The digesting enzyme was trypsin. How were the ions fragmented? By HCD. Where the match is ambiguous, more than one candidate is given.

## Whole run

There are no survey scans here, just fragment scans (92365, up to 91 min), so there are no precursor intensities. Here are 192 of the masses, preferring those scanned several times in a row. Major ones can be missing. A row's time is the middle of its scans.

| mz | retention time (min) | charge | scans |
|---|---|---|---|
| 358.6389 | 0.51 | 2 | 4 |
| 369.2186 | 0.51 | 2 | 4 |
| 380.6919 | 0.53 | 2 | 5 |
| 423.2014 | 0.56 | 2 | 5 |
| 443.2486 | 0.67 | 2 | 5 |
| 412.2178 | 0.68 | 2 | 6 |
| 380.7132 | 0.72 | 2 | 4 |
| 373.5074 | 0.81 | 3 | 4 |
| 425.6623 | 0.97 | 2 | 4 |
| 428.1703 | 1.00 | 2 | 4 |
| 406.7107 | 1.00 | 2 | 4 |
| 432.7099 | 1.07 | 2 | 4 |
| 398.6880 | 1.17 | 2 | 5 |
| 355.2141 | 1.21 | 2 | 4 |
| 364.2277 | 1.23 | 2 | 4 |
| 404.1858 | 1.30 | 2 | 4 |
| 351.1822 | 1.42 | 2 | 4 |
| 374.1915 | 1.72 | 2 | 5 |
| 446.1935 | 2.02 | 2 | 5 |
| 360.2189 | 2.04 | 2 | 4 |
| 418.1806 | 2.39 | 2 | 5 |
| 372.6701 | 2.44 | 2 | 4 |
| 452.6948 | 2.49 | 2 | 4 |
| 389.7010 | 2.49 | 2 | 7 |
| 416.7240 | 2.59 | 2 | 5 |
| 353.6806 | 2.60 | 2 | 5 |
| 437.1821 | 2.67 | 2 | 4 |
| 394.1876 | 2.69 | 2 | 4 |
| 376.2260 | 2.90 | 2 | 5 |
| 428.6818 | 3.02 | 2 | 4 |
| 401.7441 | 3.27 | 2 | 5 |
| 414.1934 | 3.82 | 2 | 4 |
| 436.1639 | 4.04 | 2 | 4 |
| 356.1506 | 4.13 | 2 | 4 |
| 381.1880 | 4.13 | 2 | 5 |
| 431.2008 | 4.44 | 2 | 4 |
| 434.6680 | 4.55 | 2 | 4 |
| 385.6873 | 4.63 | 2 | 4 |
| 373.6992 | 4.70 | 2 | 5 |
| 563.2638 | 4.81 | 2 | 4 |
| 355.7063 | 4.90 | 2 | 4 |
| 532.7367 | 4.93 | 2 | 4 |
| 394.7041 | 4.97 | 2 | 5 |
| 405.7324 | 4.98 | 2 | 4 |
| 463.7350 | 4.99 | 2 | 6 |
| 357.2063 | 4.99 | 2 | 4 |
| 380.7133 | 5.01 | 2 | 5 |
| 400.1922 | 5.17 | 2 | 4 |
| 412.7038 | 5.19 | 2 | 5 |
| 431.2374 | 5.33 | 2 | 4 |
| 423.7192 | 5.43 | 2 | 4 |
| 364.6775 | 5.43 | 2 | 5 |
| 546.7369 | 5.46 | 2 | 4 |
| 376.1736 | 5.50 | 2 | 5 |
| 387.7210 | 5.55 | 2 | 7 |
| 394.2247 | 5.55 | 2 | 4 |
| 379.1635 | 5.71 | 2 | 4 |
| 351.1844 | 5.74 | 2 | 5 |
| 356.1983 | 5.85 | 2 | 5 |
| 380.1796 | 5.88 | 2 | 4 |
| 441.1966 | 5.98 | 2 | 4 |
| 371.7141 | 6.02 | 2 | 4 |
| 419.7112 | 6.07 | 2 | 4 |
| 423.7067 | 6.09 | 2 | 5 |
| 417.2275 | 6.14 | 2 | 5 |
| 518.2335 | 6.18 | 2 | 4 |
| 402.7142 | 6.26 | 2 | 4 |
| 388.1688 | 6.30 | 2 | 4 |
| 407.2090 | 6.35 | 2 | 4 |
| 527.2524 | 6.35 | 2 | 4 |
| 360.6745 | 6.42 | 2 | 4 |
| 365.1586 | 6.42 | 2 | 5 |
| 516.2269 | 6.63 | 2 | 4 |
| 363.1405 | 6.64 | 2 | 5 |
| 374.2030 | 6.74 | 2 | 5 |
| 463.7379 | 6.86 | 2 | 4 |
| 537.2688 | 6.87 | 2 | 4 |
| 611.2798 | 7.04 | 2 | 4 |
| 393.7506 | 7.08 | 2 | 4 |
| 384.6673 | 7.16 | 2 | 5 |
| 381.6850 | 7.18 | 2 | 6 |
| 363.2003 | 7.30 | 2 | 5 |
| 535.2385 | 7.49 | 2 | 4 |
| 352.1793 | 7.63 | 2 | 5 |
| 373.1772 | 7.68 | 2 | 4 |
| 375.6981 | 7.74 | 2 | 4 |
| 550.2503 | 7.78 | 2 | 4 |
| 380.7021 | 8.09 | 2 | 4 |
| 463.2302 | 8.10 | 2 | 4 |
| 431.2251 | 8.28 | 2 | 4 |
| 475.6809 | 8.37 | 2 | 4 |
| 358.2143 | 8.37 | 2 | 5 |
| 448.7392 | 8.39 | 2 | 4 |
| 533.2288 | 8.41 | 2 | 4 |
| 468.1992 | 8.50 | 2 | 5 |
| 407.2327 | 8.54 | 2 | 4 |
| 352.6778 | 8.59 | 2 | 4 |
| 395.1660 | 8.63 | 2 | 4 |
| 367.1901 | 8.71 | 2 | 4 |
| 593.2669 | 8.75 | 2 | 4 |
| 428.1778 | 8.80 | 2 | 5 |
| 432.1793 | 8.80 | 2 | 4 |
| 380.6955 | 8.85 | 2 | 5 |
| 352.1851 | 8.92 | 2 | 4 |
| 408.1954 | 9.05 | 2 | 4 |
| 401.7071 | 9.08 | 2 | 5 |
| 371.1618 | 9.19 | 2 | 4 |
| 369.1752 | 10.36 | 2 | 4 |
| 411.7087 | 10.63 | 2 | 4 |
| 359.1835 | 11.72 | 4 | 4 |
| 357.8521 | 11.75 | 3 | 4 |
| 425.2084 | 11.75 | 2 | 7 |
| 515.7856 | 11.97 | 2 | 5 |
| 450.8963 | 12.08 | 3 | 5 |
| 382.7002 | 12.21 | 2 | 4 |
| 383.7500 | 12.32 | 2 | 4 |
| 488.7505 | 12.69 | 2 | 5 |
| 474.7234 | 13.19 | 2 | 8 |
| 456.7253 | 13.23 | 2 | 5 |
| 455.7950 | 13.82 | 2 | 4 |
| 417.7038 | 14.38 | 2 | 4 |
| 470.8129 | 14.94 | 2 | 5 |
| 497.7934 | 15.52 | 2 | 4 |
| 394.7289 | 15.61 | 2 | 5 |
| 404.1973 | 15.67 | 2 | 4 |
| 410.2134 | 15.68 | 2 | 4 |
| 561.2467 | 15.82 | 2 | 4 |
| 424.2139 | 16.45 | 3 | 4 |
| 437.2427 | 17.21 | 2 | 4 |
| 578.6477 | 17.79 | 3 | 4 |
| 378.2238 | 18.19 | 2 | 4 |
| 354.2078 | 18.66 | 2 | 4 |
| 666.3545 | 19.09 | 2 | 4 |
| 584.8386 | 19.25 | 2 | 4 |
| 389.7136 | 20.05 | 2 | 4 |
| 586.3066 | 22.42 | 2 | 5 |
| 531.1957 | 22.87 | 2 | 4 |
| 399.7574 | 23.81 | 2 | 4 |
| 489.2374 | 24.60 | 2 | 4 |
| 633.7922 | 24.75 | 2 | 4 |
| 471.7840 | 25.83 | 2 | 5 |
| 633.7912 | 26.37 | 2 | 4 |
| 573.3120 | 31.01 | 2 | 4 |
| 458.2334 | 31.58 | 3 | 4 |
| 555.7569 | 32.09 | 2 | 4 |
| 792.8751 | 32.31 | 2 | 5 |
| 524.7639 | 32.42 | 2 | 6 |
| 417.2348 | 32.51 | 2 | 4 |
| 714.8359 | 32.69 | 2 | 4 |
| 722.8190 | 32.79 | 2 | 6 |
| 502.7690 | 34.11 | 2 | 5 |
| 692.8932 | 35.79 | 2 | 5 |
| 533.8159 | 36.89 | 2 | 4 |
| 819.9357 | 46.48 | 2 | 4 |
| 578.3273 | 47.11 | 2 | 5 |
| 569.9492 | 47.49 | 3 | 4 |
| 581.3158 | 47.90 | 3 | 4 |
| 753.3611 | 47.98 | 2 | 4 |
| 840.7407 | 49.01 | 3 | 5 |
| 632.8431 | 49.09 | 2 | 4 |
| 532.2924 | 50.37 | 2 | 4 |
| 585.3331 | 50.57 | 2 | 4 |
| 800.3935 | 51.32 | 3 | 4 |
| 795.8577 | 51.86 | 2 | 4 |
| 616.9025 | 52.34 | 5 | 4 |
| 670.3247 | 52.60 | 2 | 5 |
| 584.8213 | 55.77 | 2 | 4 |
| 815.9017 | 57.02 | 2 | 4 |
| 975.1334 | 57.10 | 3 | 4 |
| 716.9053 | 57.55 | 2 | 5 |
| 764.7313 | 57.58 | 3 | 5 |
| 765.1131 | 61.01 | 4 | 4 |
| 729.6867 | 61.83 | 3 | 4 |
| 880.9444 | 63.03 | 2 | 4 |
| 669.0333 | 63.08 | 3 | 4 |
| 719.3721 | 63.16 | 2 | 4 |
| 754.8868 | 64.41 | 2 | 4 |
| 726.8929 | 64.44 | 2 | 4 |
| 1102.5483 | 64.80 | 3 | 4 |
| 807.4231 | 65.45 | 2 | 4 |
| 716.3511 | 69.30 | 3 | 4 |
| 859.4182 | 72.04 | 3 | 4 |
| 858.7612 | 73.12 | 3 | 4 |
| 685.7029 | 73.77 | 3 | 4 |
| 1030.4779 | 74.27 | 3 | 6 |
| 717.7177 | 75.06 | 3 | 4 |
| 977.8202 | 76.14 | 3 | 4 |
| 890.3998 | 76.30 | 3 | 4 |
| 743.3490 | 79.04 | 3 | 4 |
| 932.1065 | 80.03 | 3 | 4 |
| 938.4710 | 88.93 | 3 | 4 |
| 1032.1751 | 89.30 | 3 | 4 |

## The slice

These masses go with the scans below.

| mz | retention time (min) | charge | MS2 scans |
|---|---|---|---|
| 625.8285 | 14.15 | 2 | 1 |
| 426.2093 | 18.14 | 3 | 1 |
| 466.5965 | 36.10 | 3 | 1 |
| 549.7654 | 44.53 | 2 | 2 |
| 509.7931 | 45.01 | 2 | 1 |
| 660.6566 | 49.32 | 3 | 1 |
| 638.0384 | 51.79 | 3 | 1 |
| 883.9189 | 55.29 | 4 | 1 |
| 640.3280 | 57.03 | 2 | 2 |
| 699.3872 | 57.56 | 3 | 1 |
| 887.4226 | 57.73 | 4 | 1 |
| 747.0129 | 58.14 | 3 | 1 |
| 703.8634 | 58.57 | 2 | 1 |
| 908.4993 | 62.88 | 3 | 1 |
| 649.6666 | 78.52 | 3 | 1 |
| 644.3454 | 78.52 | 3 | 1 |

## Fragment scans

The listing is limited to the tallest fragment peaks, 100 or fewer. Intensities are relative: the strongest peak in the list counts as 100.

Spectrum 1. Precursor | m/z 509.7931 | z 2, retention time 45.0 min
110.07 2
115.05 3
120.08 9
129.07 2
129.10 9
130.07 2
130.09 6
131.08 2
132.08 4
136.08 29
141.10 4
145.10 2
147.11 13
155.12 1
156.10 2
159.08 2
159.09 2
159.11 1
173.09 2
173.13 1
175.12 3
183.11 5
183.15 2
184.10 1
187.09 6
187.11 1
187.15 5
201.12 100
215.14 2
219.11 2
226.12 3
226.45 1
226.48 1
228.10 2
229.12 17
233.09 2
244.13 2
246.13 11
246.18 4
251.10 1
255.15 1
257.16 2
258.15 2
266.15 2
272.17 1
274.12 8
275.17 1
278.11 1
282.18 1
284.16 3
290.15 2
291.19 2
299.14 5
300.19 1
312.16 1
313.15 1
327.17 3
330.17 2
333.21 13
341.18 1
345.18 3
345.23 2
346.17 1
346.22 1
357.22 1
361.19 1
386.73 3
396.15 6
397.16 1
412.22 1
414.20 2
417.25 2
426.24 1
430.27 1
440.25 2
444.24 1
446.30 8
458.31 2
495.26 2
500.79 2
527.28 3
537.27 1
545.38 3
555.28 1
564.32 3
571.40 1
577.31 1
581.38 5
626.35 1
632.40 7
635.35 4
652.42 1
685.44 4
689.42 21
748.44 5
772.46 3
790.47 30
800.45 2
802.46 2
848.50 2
Putative IDs:
1. DLTGSVLSVK 99%
Assigned peaks: {"147.11": "y1", "246.18": "y2", "333.21": "y3", "446.30": "y4", "632.40": "y6", "689.42": "y7", "790.47": "y8", "229.12": "b2", "330.17": "b3", "129.10": "y1-H2O", "130.09": "y1-NH3", "772.46": "y8-H2O", "386.73": "y8-H2O++", "312.16": "b3-H2O", "555.28": "b6-H2O", "201.12": "a2", "500.79": "parent-H2O++", "131.08": "int(TG-CO)", "159.08": "int(TG)", "159.11": "int(SV-CO)", "187.11": "int(SV)", "187.15": "int(LT-CO)", "215.14": "int(LT)", "226.12": "int(GSV-H2O)", "244.13": "int(GSV)", "282.18": "int(SVL-H2O)", "300.19": "int(SVL)", "345.18": "int(TGSV)", "357.22": "int(GSVL)"}

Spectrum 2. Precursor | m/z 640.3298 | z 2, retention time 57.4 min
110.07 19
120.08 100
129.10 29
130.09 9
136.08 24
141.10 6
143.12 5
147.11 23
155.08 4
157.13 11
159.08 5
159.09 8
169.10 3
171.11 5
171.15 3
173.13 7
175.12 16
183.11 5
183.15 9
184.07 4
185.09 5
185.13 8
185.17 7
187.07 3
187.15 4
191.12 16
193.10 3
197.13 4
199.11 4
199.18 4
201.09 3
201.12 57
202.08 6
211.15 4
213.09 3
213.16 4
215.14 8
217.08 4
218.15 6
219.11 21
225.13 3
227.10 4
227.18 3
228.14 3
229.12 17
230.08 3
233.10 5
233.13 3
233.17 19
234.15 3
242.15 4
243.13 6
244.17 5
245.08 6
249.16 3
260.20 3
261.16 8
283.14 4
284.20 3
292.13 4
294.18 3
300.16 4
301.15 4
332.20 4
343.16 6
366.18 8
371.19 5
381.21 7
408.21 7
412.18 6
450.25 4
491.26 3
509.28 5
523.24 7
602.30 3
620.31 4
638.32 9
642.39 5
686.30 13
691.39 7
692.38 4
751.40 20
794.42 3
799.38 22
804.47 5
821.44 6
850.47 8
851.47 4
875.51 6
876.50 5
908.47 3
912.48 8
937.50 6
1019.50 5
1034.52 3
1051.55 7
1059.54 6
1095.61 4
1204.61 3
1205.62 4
Putative IDs:
1. DINSVLEQYAK 99%
Assigned peaks: {"147.11": "y1", "218.15": "y2", "381.21": "y3", "509.28": "y4", "638.32": "y5", "751.40": "y6", "850.47": "y7", "937.50": "y8", "1051.55": "y9", "229.12": "b2", "343.16": "b3", "129.10": "y1-H2O", "130.09": "y1-NH3", "491.26": "y4-H2O", "620.31": "y5-H2O", "1034.52": "y9-NH3", "412.18": "b4-H2O", "201.12": "a2", "283.14": "int(NSV-H2O)", "301.15": "int(NSV)", "371.19": "int(LEQ)", "136.08": "imm Y"}
Apparently also in the isolation window: FAFILYDSSSK, charge 2, m/z 639.32; its peaks: b2 219.11, y2 234.15, b3 366.18, y4 408.21, y5 523.24, y6 686.30, y7 799.38, y8 912.48, y9 1059.54

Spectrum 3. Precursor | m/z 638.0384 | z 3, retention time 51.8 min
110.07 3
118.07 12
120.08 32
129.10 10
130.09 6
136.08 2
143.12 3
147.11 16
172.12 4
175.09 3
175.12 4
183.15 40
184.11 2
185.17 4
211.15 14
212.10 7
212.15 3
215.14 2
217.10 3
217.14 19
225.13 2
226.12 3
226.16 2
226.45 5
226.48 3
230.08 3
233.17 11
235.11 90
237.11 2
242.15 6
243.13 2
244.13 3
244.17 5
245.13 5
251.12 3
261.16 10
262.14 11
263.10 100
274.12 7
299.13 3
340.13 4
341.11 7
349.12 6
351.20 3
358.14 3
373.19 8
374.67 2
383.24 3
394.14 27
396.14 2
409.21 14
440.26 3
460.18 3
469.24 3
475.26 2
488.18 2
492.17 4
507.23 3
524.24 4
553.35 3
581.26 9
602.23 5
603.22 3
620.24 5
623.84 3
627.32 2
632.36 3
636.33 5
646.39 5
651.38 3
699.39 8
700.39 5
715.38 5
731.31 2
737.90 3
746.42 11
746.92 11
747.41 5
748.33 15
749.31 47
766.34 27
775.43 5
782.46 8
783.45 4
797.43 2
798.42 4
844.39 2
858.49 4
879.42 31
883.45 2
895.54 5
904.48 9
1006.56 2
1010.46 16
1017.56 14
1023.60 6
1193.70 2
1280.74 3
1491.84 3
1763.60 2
Putative IDs:
1. PIPIPNSGLQITQLGHVK 99%
Assigned peaks: {"147.11": "y1", "383.24": "y3", "440.26": "y4", "553.35": "y5", "782.46": "y7", "895.54": "y8", "1023.60": "y9", "1193.70": "y11", "1280.74": "y12", "1491.84": "y14", "746.42": "y14++", "211.15": "b2", "129.10": "y1-H2O", "130.09": "y1-NH3", "1006.56": "y9-NH3", "737.90": "y14-NH3++", "183.15": "a2", "110.07": "imm H", "746.92": "y14++ isotope"}

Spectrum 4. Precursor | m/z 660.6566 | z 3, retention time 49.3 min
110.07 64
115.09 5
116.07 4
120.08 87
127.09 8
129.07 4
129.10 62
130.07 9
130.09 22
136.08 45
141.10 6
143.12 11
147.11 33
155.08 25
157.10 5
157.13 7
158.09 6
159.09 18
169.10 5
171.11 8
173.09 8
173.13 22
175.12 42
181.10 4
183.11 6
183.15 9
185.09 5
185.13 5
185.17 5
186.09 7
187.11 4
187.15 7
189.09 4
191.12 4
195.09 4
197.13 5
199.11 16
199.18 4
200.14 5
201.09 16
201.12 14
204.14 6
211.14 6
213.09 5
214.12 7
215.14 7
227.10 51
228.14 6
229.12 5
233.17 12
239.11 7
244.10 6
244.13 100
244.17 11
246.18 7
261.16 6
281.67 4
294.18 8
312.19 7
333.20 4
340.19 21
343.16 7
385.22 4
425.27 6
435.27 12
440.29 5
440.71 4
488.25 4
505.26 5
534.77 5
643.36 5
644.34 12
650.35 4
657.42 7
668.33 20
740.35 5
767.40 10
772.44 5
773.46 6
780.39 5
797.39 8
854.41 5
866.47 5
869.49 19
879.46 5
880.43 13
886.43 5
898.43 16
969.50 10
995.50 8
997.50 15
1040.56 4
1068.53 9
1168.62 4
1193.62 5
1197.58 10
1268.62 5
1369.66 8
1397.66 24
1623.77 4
Putative IDs:
1. LDRPADETVAEAEPEIPGA 99%
Assigned peaks: {"244.13": "y3", "229.12": "b2", "385.22": "b3", "668.33": "b6", "797.39": "b7", "898.43": "b8", "997.50": "b9", "1068.53": "b10", "534.77": "b10++", "1197.58": "b11", "1268.62": "b12", "1397.66": "b13", "1623.77": "b15", "129.07": "y2-H2O", "880.43": "b8-H2O", "440.71": "b8-H2O++", "201.12": "a2", "969.50": "a9", "1369.66": "a13", "340.19": "int(PEI)"}

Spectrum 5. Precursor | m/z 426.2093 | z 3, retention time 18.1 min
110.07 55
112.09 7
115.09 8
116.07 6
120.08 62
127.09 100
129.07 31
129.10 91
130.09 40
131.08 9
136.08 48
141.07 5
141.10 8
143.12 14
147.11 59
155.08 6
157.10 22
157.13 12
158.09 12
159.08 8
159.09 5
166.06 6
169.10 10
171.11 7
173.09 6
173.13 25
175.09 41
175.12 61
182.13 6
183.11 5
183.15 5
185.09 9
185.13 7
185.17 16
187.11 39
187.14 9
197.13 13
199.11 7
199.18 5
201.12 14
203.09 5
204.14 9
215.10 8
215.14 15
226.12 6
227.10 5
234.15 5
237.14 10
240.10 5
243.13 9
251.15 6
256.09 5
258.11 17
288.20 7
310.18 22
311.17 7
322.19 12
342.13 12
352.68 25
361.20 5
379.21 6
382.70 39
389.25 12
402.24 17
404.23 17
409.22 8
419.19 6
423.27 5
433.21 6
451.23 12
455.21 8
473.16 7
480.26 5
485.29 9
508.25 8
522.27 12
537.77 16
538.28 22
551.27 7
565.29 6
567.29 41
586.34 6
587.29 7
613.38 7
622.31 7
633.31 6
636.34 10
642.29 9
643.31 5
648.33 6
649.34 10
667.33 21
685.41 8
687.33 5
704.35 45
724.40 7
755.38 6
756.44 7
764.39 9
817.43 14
Putative IDs:
1. AMGAELHYTQR 99%
Assigned peaks: {"175.12": "y1", "404.23": "y3", "567.29": "y4", "704.35": "y5", "352.68": "y5++", "817.43": "y6", "409.22": "y6++", "537.77": "y9++", "203.09": "b2", "158.09": "y1-NH3", "687.33": "y5-NH3", "175.09": "a2", "240.10": "int(GAE-H2O)", "258.11": "int(GAE)", "451.23": "int(AELH)", "110.07": "imm H", "112.09": "imm R-NH3", "136.08": "imm Y"}

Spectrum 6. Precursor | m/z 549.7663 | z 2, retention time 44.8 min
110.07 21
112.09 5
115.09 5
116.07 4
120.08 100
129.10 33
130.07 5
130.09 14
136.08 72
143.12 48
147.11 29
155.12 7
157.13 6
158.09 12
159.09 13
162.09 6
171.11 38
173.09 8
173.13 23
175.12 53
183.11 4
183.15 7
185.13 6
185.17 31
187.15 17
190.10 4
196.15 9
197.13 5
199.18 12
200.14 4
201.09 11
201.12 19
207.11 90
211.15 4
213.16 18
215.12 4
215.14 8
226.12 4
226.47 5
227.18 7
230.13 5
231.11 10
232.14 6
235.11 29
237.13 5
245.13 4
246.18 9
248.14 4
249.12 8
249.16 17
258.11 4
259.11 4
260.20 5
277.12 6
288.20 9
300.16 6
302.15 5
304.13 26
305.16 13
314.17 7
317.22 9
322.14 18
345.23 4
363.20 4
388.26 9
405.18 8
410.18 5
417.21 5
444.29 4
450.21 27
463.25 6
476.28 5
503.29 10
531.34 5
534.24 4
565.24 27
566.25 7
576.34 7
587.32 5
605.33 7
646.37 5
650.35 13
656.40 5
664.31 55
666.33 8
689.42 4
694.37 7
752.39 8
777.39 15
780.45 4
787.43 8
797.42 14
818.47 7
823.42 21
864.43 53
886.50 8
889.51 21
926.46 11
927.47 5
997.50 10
Putative IDs:
1. SFSIVDMSGR 99%
Assigned peaks: {"175.12": "y1", "232.14": "y2", "450.21": "y4", "565.24": "y5", "664.31": "y6", "777.39": "y7", "864.43": "y8", "235.11": "b2", "322.14": "b3", "158.09": "y1-NH3", "215.12": "y2-NH3", "302.15": "y3-NH3", "304.13": "b3-H2O", "417.21": "b4-H2O", "207.11": "a2", "112.09": "imm R-NH3", "120.08": "imm F"}
Apparently also in the isolation window: VAEFFDAAVK, charge 2, m/z 548.79; its peaks: y1 147.11, b2 171.11, y2 246.18, b3 300.16, y3 317.22, y4 388.26, y6 650.35, y7 797.42, y9 997.50

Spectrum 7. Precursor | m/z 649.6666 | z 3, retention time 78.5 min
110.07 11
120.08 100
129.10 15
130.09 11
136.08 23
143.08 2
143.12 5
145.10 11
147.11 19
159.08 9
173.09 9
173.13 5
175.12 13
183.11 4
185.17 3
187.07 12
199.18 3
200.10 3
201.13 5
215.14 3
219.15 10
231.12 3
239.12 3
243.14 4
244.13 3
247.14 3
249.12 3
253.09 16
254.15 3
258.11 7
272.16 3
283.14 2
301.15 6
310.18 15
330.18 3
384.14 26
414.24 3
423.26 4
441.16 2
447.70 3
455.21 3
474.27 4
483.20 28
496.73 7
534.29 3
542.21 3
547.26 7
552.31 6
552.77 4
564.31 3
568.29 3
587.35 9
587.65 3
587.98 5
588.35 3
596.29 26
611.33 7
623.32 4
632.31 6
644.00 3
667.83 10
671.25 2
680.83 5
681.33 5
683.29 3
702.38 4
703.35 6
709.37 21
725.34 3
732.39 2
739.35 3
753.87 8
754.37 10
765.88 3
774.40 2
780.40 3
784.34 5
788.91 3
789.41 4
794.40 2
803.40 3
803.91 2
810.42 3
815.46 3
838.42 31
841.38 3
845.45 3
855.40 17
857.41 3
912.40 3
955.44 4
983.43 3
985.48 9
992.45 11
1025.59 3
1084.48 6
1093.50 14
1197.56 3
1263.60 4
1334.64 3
Putative IDs: none found

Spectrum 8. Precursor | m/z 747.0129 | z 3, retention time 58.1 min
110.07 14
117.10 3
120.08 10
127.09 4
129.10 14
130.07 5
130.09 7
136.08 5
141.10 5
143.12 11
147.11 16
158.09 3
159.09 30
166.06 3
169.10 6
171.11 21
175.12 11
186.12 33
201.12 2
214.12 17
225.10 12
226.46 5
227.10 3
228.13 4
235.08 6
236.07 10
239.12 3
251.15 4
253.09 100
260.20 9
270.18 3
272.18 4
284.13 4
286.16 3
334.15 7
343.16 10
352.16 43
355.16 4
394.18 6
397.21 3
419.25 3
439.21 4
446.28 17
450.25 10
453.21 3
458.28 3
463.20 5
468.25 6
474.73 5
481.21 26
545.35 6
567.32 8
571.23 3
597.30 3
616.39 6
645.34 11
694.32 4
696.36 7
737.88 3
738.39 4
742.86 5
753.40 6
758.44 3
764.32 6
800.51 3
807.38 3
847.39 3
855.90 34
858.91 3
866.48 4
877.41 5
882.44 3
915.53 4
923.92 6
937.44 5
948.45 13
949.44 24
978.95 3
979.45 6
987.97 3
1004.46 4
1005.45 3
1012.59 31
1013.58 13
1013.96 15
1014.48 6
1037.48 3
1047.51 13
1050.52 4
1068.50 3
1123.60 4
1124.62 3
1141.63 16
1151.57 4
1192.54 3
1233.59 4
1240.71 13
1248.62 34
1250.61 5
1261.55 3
Putative IDs:
1. NVEWPEQFPFRDEDFQR 99%
Assigned peaks: {"175.12": "y1", "450.25": "y3", "694.32": "y5", "742.86": "y11++", "807.38": "y12++", "855.90": "y13++", "214.12": "b2", "343.16": "b3", "158.09": "y1-NH3", "286.16": "y2-NH3", "1192.54": "y9-NH3", "847.39": "y13-NH3++", "1004.46": "y15-H2O++", "186.12": "a2", "355.16": "int(PEQ)", "120.08": "imm F", "159.09": "imm W"}

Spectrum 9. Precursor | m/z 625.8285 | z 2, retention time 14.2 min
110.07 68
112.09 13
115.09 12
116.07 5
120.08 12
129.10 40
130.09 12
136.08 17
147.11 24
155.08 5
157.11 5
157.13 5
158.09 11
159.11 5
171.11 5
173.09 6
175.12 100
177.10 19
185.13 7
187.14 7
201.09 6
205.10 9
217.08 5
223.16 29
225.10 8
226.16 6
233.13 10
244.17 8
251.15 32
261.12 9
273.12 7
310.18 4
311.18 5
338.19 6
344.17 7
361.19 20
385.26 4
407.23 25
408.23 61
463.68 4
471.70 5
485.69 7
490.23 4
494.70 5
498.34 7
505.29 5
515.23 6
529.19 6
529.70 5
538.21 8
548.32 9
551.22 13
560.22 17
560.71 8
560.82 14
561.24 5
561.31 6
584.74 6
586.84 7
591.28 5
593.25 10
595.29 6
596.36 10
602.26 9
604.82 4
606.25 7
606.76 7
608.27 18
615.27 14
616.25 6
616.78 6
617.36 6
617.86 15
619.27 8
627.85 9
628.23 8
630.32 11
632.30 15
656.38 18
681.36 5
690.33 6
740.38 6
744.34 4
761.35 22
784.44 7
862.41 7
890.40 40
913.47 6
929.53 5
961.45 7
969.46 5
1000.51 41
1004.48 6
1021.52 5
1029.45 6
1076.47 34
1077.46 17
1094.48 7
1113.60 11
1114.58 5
Putative IDs:
1. HLSEQPPVTSR 99%
Assigned peaks: {"175.12": "y1", "656.38": "y6", "784.44": "y7", "913.47": "y8", "1000.51": "y9", "1113.60": "y10", "251.15": "b2", "338.19": "b3", "595.29": "b5", "157.11": "y1-H2O", "158.09": "y1-NH3", "223.16": "a2", "110.07": "imm H", "112.09": "imm R-NH3"}

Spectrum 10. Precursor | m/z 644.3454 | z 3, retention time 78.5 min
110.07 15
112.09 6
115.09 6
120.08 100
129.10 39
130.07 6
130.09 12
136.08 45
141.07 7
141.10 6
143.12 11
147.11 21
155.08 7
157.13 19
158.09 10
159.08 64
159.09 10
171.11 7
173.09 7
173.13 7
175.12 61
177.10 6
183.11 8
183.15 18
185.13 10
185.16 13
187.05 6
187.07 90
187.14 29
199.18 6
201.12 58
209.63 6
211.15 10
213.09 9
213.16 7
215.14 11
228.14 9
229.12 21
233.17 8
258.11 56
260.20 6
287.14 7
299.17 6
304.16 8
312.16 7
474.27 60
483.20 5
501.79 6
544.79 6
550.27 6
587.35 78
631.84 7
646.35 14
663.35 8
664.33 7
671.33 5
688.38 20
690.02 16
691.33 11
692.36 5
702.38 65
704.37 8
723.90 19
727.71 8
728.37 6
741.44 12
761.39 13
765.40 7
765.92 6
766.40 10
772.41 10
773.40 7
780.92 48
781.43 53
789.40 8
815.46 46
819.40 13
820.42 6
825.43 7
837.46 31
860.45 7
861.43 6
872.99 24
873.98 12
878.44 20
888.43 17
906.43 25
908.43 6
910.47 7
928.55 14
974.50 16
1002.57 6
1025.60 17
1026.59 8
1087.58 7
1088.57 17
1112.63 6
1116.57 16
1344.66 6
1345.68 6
Putative IDs: unassigned

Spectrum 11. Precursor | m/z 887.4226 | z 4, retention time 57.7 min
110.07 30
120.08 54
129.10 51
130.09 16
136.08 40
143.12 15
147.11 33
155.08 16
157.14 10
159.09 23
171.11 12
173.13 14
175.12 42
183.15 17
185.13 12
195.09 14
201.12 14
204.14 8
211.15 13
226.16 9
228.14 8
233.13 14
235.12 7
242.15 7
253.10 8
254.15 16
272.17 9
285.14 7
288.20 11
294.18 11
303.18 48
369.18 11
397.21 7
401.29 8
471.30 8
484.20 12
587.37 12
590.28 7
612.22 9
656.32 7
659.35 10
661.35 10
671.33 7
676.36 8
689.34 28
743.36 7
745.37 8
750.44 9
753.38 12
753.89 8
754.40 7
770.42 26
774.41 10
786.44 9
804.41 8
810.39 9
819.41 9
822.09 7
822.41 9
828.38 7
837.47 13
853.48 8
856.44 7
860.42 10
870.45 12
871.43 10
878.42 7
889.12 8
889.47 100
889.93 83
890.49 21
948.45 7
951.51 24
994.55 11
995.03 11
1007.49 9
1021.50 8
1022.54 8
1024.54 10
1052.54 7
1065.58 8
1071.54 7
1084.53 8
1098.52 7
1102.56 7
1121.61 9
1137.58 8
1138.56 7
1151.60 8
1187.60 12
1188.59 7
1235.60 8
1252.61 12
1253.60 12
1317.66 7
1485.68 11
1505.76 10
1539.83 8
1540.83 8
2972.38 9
Putative IDs: unknown

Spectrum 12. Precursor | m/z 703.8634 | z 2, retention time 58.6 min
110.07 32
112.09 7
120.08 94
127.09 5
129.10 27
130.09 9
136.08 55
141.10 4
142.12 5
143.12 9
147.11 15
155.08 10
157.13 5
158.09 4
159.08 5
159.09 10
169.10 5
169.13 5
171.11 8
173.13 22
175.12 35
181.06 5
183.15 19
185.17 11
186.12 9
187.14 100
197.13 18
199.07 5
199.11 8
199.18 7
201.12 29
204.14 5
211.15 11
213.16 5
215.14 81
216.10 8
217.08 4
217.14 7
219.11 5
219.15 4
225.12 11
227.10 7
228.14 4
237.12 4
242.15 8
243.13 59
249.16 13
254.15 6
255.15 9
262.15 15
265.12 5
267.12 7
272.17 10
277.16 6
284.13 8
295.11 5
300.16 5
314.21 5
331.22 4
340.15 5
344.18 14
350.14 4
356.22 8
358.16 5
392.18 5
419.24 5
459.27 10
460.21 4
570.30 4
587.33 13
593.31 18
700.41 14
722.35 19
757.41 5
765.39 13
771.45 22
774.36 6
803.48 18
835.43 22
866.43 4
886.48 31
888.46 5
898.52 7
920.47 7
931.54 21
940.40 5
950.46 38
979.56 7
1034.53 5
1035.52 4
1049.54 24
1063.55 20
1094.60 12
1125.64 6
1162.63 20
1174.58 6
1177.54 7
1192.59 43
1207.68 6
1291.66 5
Putative IDs:
1. TIEIDLESSFPR 99%
Assigned peaks: {"175.12": "y1", "272.17": "y2", "419.24": "y3", "593.31": "y5", "722.35": "y6", "835.43": "y7", "950.46": "y8", "1063.55": "y9", "1192.59": "y10", "215.14": "b2", "344.18": "b3", "158.09": "y1-NH3", "255.15": "y2-NH3", "1174.58": "y10-H2O", "197.13": "b2-H2O", "187.14": "a2", "340.15": "int(EID-H2O)", "358.16": "int(EID)", "112.09": "imm R-NH3", "120.08": "imm F"}
Apparently also in the isolation window: IELYDALQGINR, charge 2, m/z 702.88; its peaks: b2 243.13, b3 356.22, y4 459.27, y5 587.33, y6 700.41, y7 771.45, y8 886.48, y9 1049.54, y10 1162.63

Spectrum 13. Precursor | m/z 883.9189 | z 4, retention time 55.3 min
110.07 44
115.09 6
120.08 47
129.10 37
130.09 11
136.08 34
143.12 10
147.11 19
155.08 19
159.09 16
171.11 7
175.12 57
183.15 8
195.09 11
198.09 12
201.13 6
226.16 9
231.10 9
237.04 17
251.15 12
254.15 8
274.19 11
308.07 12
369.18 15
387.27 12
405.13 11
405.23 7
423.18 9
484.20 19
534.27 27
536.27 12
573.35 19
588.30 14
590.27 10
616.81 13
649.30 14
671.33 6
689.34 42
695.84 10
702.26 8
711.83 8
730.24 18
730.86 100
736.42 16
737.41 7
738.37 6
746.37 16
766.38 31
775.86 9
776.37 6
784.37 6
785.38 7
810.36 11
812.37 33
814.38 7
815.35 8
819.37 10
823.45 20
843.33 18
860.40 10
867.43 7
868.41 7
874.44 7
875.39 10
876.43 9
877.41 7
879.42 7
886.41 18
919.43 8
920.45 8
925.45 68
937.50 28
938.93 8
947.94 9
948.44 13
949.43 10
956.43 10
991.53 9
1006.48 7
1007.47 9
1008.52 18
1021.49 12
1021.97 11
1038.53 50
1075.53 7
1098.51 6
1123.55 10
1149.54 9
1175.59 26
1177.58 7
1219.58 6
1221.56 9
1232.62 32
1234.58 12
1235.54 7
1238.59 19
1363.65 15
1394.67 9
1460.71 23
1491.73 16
Putative IDs:
1. LHSHDVPYGSGSGQQSVTGFPGVDDANSYWIVR 99%
Assigned peaks: {"175.12": "y1", "274.19": "y2", "387.27": "y3", "573.35": "y4", "736.42": "y5", "823.45": "y6", "937.50": "y7", "1008.52": "y8", "1123.55": "y9", "1238.59": "y10", "1394.67": "y12", "1491.73": "y13", "746.37": "y13++", "251.15": "b2", "590.27": "b5", "689.34": "b6", "1006.48": "b9", "711.83": "b14++", "775.86": "b15++", "819.37": "b16++", "919.43": "b18++", "947.94": "b19++", "1021.49": "b20++", "1098.51": "b22++", "1221.56": "y10-NH3", "671.33": "b6-H2O", "810.36": "b16-H2O++", "860.40": "b17-NH3++", "938.93": "b19-H2O++", "879.42": "parent-H2O++++", "254.15": "int(PGV)", "369.18": "int(PGVD)", "484.20": "int(PGVDD)", "110.07": "imm H", "120.08": "imm F", "136.08": "imm Y", "159.09": "imm W", "948.44": "b19++ isotope"}

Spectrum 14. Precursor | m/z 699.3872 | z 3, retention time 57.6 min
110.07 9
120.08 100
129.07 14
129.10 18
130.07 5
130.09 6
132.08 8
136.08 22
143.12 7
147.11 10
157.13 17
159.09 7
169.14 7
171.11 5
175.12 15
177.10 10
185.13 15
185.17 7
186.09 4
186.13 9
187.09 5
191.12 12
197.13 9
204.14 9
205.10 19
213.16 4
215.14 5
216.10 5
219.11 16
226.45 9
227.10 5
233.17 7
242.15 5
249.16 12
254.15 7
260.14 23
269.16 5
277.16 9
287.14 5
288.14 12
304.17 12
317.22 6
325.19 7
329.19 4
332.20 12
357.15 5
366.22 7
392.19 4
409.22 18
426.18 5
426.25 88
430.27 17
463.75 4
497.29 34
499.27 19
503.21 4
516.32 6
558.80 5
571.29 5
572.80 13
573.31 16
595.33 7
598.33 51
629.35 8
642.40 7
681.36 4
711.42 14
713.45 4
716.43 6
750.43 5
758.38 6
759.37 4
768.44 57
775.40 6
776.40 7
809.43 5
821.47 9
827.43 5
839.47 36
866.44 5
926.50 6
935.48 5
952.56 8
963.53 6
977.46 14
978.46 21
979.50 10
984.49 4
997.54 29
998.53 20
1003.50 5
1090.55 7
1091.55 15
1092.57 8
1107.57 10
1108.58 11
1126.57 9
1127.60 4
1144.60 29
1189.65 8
Putative IDs:
1. ESGTQKPVVAFIAGLTAPPGR 99%
Assigned peaks: {"175.12": "y1", "329.19": "y3", "426.25": "y4", "497.29": "y5", "598.33": "y6", "711.42": "y7", "768.44": "y8", "839.47": "y9", "952.56": "y10", "503.21": "b5", "827.43": "b8", "926.50": "b9", "463.75": "b9++", "997.54": "b10", "499.27": "b10++", "1144.60": "b11", "572.80": "b11++", "629.35": "b12++", "409.22": "y4-NH3", "750.43": "y8-H2O", "821.47": "y9-H2O", "357.15": "b4-H2O", "809.43": "b8-H2O", "129.07": "int(AG)", "143.12": "int(VA-CO)", "157.13": "int(IA-CO)", "169.14": "int(PV-CO)", "171.11": "int(VA)", "185.13": "int(IA)", "191.12": "int(AF-CO)", "197.13": "int(PV)", "215.14": "int(LT)", "219.11": "int(AF)", "242.15": "int(IAG)", "287.14": "int(GTQ)", "332.20": "int(AFI)", "120.08": "imm F", "573.31": "b11++ isotope"}

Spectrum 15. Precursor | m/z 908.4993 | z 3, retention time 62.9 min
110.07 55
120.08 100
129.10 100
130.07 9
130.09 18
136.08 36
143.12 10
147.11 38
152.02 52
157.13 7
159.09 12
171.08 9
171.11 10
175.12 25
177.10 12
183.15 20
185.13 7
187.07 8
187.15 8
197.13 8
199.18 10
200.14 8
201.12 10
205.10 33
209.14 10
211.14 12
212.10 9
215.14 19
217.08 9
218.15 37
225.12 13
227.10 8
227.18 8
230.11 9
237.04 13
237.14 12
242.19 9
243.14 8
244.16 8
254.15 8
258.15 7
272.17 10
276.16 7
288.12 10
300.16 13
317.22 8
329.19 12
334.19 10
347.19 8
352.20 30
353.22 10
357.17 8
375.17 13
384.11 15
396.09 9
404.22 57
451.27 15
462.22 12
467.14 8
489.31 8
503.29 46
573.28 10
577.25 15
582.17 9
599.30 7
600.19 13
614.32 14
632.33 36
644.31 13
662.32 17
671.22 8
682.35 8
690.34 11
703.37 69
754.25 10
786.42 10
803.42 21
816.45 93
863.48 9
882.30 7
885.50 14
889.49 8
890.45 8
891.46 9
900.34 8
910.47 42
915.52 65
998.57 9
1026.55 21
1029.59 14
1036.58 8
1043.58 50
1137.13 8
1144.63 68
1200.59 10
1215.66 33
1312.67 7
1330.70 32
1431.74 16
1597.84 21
Putative IDs:
1. LTHVYTAVLKPDNELLILIDGEEK 99%
Assigned peaks: {"147.11": "y1", "276.16": "y2", "462.22": "y4", "577.25": "y5", "690.34": "y6", "803.42": "y7", "1029.59": "y9", "1597.84": "y14", "863.48": "y15++", "1137.13": "y20++", "215.14": "b2", "352.20": "b3", "451.27": "b4", "614.32": "b5", "786.42": "b7", "885.50": "b8", "998.57": "b9", "129.10": "y1-H2O", "130.09": "y1-NH3", "258.15": "y2-H2O", "130.07": "y2-NH3++", "197.13": "b2-H2O", "334.19": "b3-H2O", "1215.66": "b22-H2O++", "187.15": "a2", "682.35": "int(PDNELL)", "110.07": "imm H", "136.08": "imm Y"}

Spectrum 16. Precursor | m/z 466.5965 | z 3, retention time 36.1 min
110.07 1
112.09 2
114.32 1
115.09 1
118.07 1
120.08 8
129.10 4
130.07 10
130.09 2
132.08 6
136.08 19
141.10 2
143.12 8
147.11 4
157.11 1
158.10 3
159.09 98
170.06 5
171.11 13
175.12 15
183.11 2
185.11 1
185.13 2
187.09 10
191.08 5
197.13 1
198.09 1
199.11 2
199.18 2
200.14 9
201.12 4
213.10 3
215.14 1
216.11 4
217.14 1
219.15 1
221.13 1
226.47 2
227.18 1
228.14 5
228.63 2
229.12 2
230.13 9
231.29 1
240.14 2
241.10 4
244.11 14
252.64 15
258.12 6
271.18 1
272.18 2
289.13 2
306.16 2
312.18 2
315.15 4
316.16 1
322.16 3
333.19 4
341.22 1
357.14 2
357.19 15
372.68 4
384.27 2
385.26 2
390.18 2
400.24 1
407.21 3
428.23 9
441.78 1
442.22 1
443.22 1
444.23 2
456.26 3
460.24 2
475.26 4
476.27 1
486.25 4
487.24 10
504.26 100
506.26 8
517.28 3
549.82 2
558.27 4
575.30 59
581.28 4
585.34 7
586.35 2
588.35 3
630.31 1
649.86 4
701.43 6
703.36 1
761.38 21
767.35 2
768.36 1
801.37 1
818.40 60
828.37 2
Putative IDs:
1. VEASEDLLRPIR 90%
Assigned peaks: {"175.12": "y1", "385.26": "y3", "271.18": "y4++", "384.27": "y6++", "441.78": "y7++", "549.82": "y9++", "585.34": "y10++", "649.86": "y11++", "229.12": "b2", "157.11": "y1-H2O", "158.10": "y1-NH3", "201.12": "a2", "112.09": "imm R-NH3"}
Apparently also in the isolation window: LGWAPTMR, charge 2, m/z 466.24; its peaks: b2 171.11, y2 306.16, b3 357.19, y3 407.21, b4 428.23, y4 504.26, y5 575.30, y6 761.38, y7 818.40

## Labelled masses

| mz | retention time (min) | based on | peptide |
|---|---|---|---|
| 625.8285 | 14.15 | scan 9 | HLSEQPPVTSR |
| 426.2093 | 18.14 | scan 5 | AMGAELHYTQR |
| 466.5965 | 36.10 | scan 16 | VEASEDLLRPIR |
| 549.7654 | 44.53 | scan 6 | SFSIVDMSGR |
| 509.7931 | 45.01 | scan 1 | DLTGSVLSVK |
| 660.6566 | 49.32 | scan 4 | LDRPADETVAEAEPEIPGA |
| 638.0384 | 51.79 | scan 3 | PIPIPNSGLQITQLGHVK |
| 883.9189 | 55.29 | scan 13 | LHSHDVPYGSGSGQQSVTGFPGVDDANSYWIVR |
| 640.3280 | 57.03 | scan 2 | DINSVLEQYAK |
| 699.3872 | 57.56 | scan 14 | ESGTQKPVVAFIAGLTAPPGR |
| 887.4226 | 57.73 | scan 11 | unlabelled |
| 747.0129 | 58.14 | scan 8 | NVEWPEQFPFRDEDFQR |
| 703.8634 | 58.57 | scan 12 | TIEIDLESSFPR |
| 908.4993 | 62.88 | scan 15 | LTHVYTAVLKPDNELLILIDGEEK |
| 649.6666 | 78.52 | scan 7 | unlabelled |
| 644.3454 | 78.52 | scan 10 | unlabelled |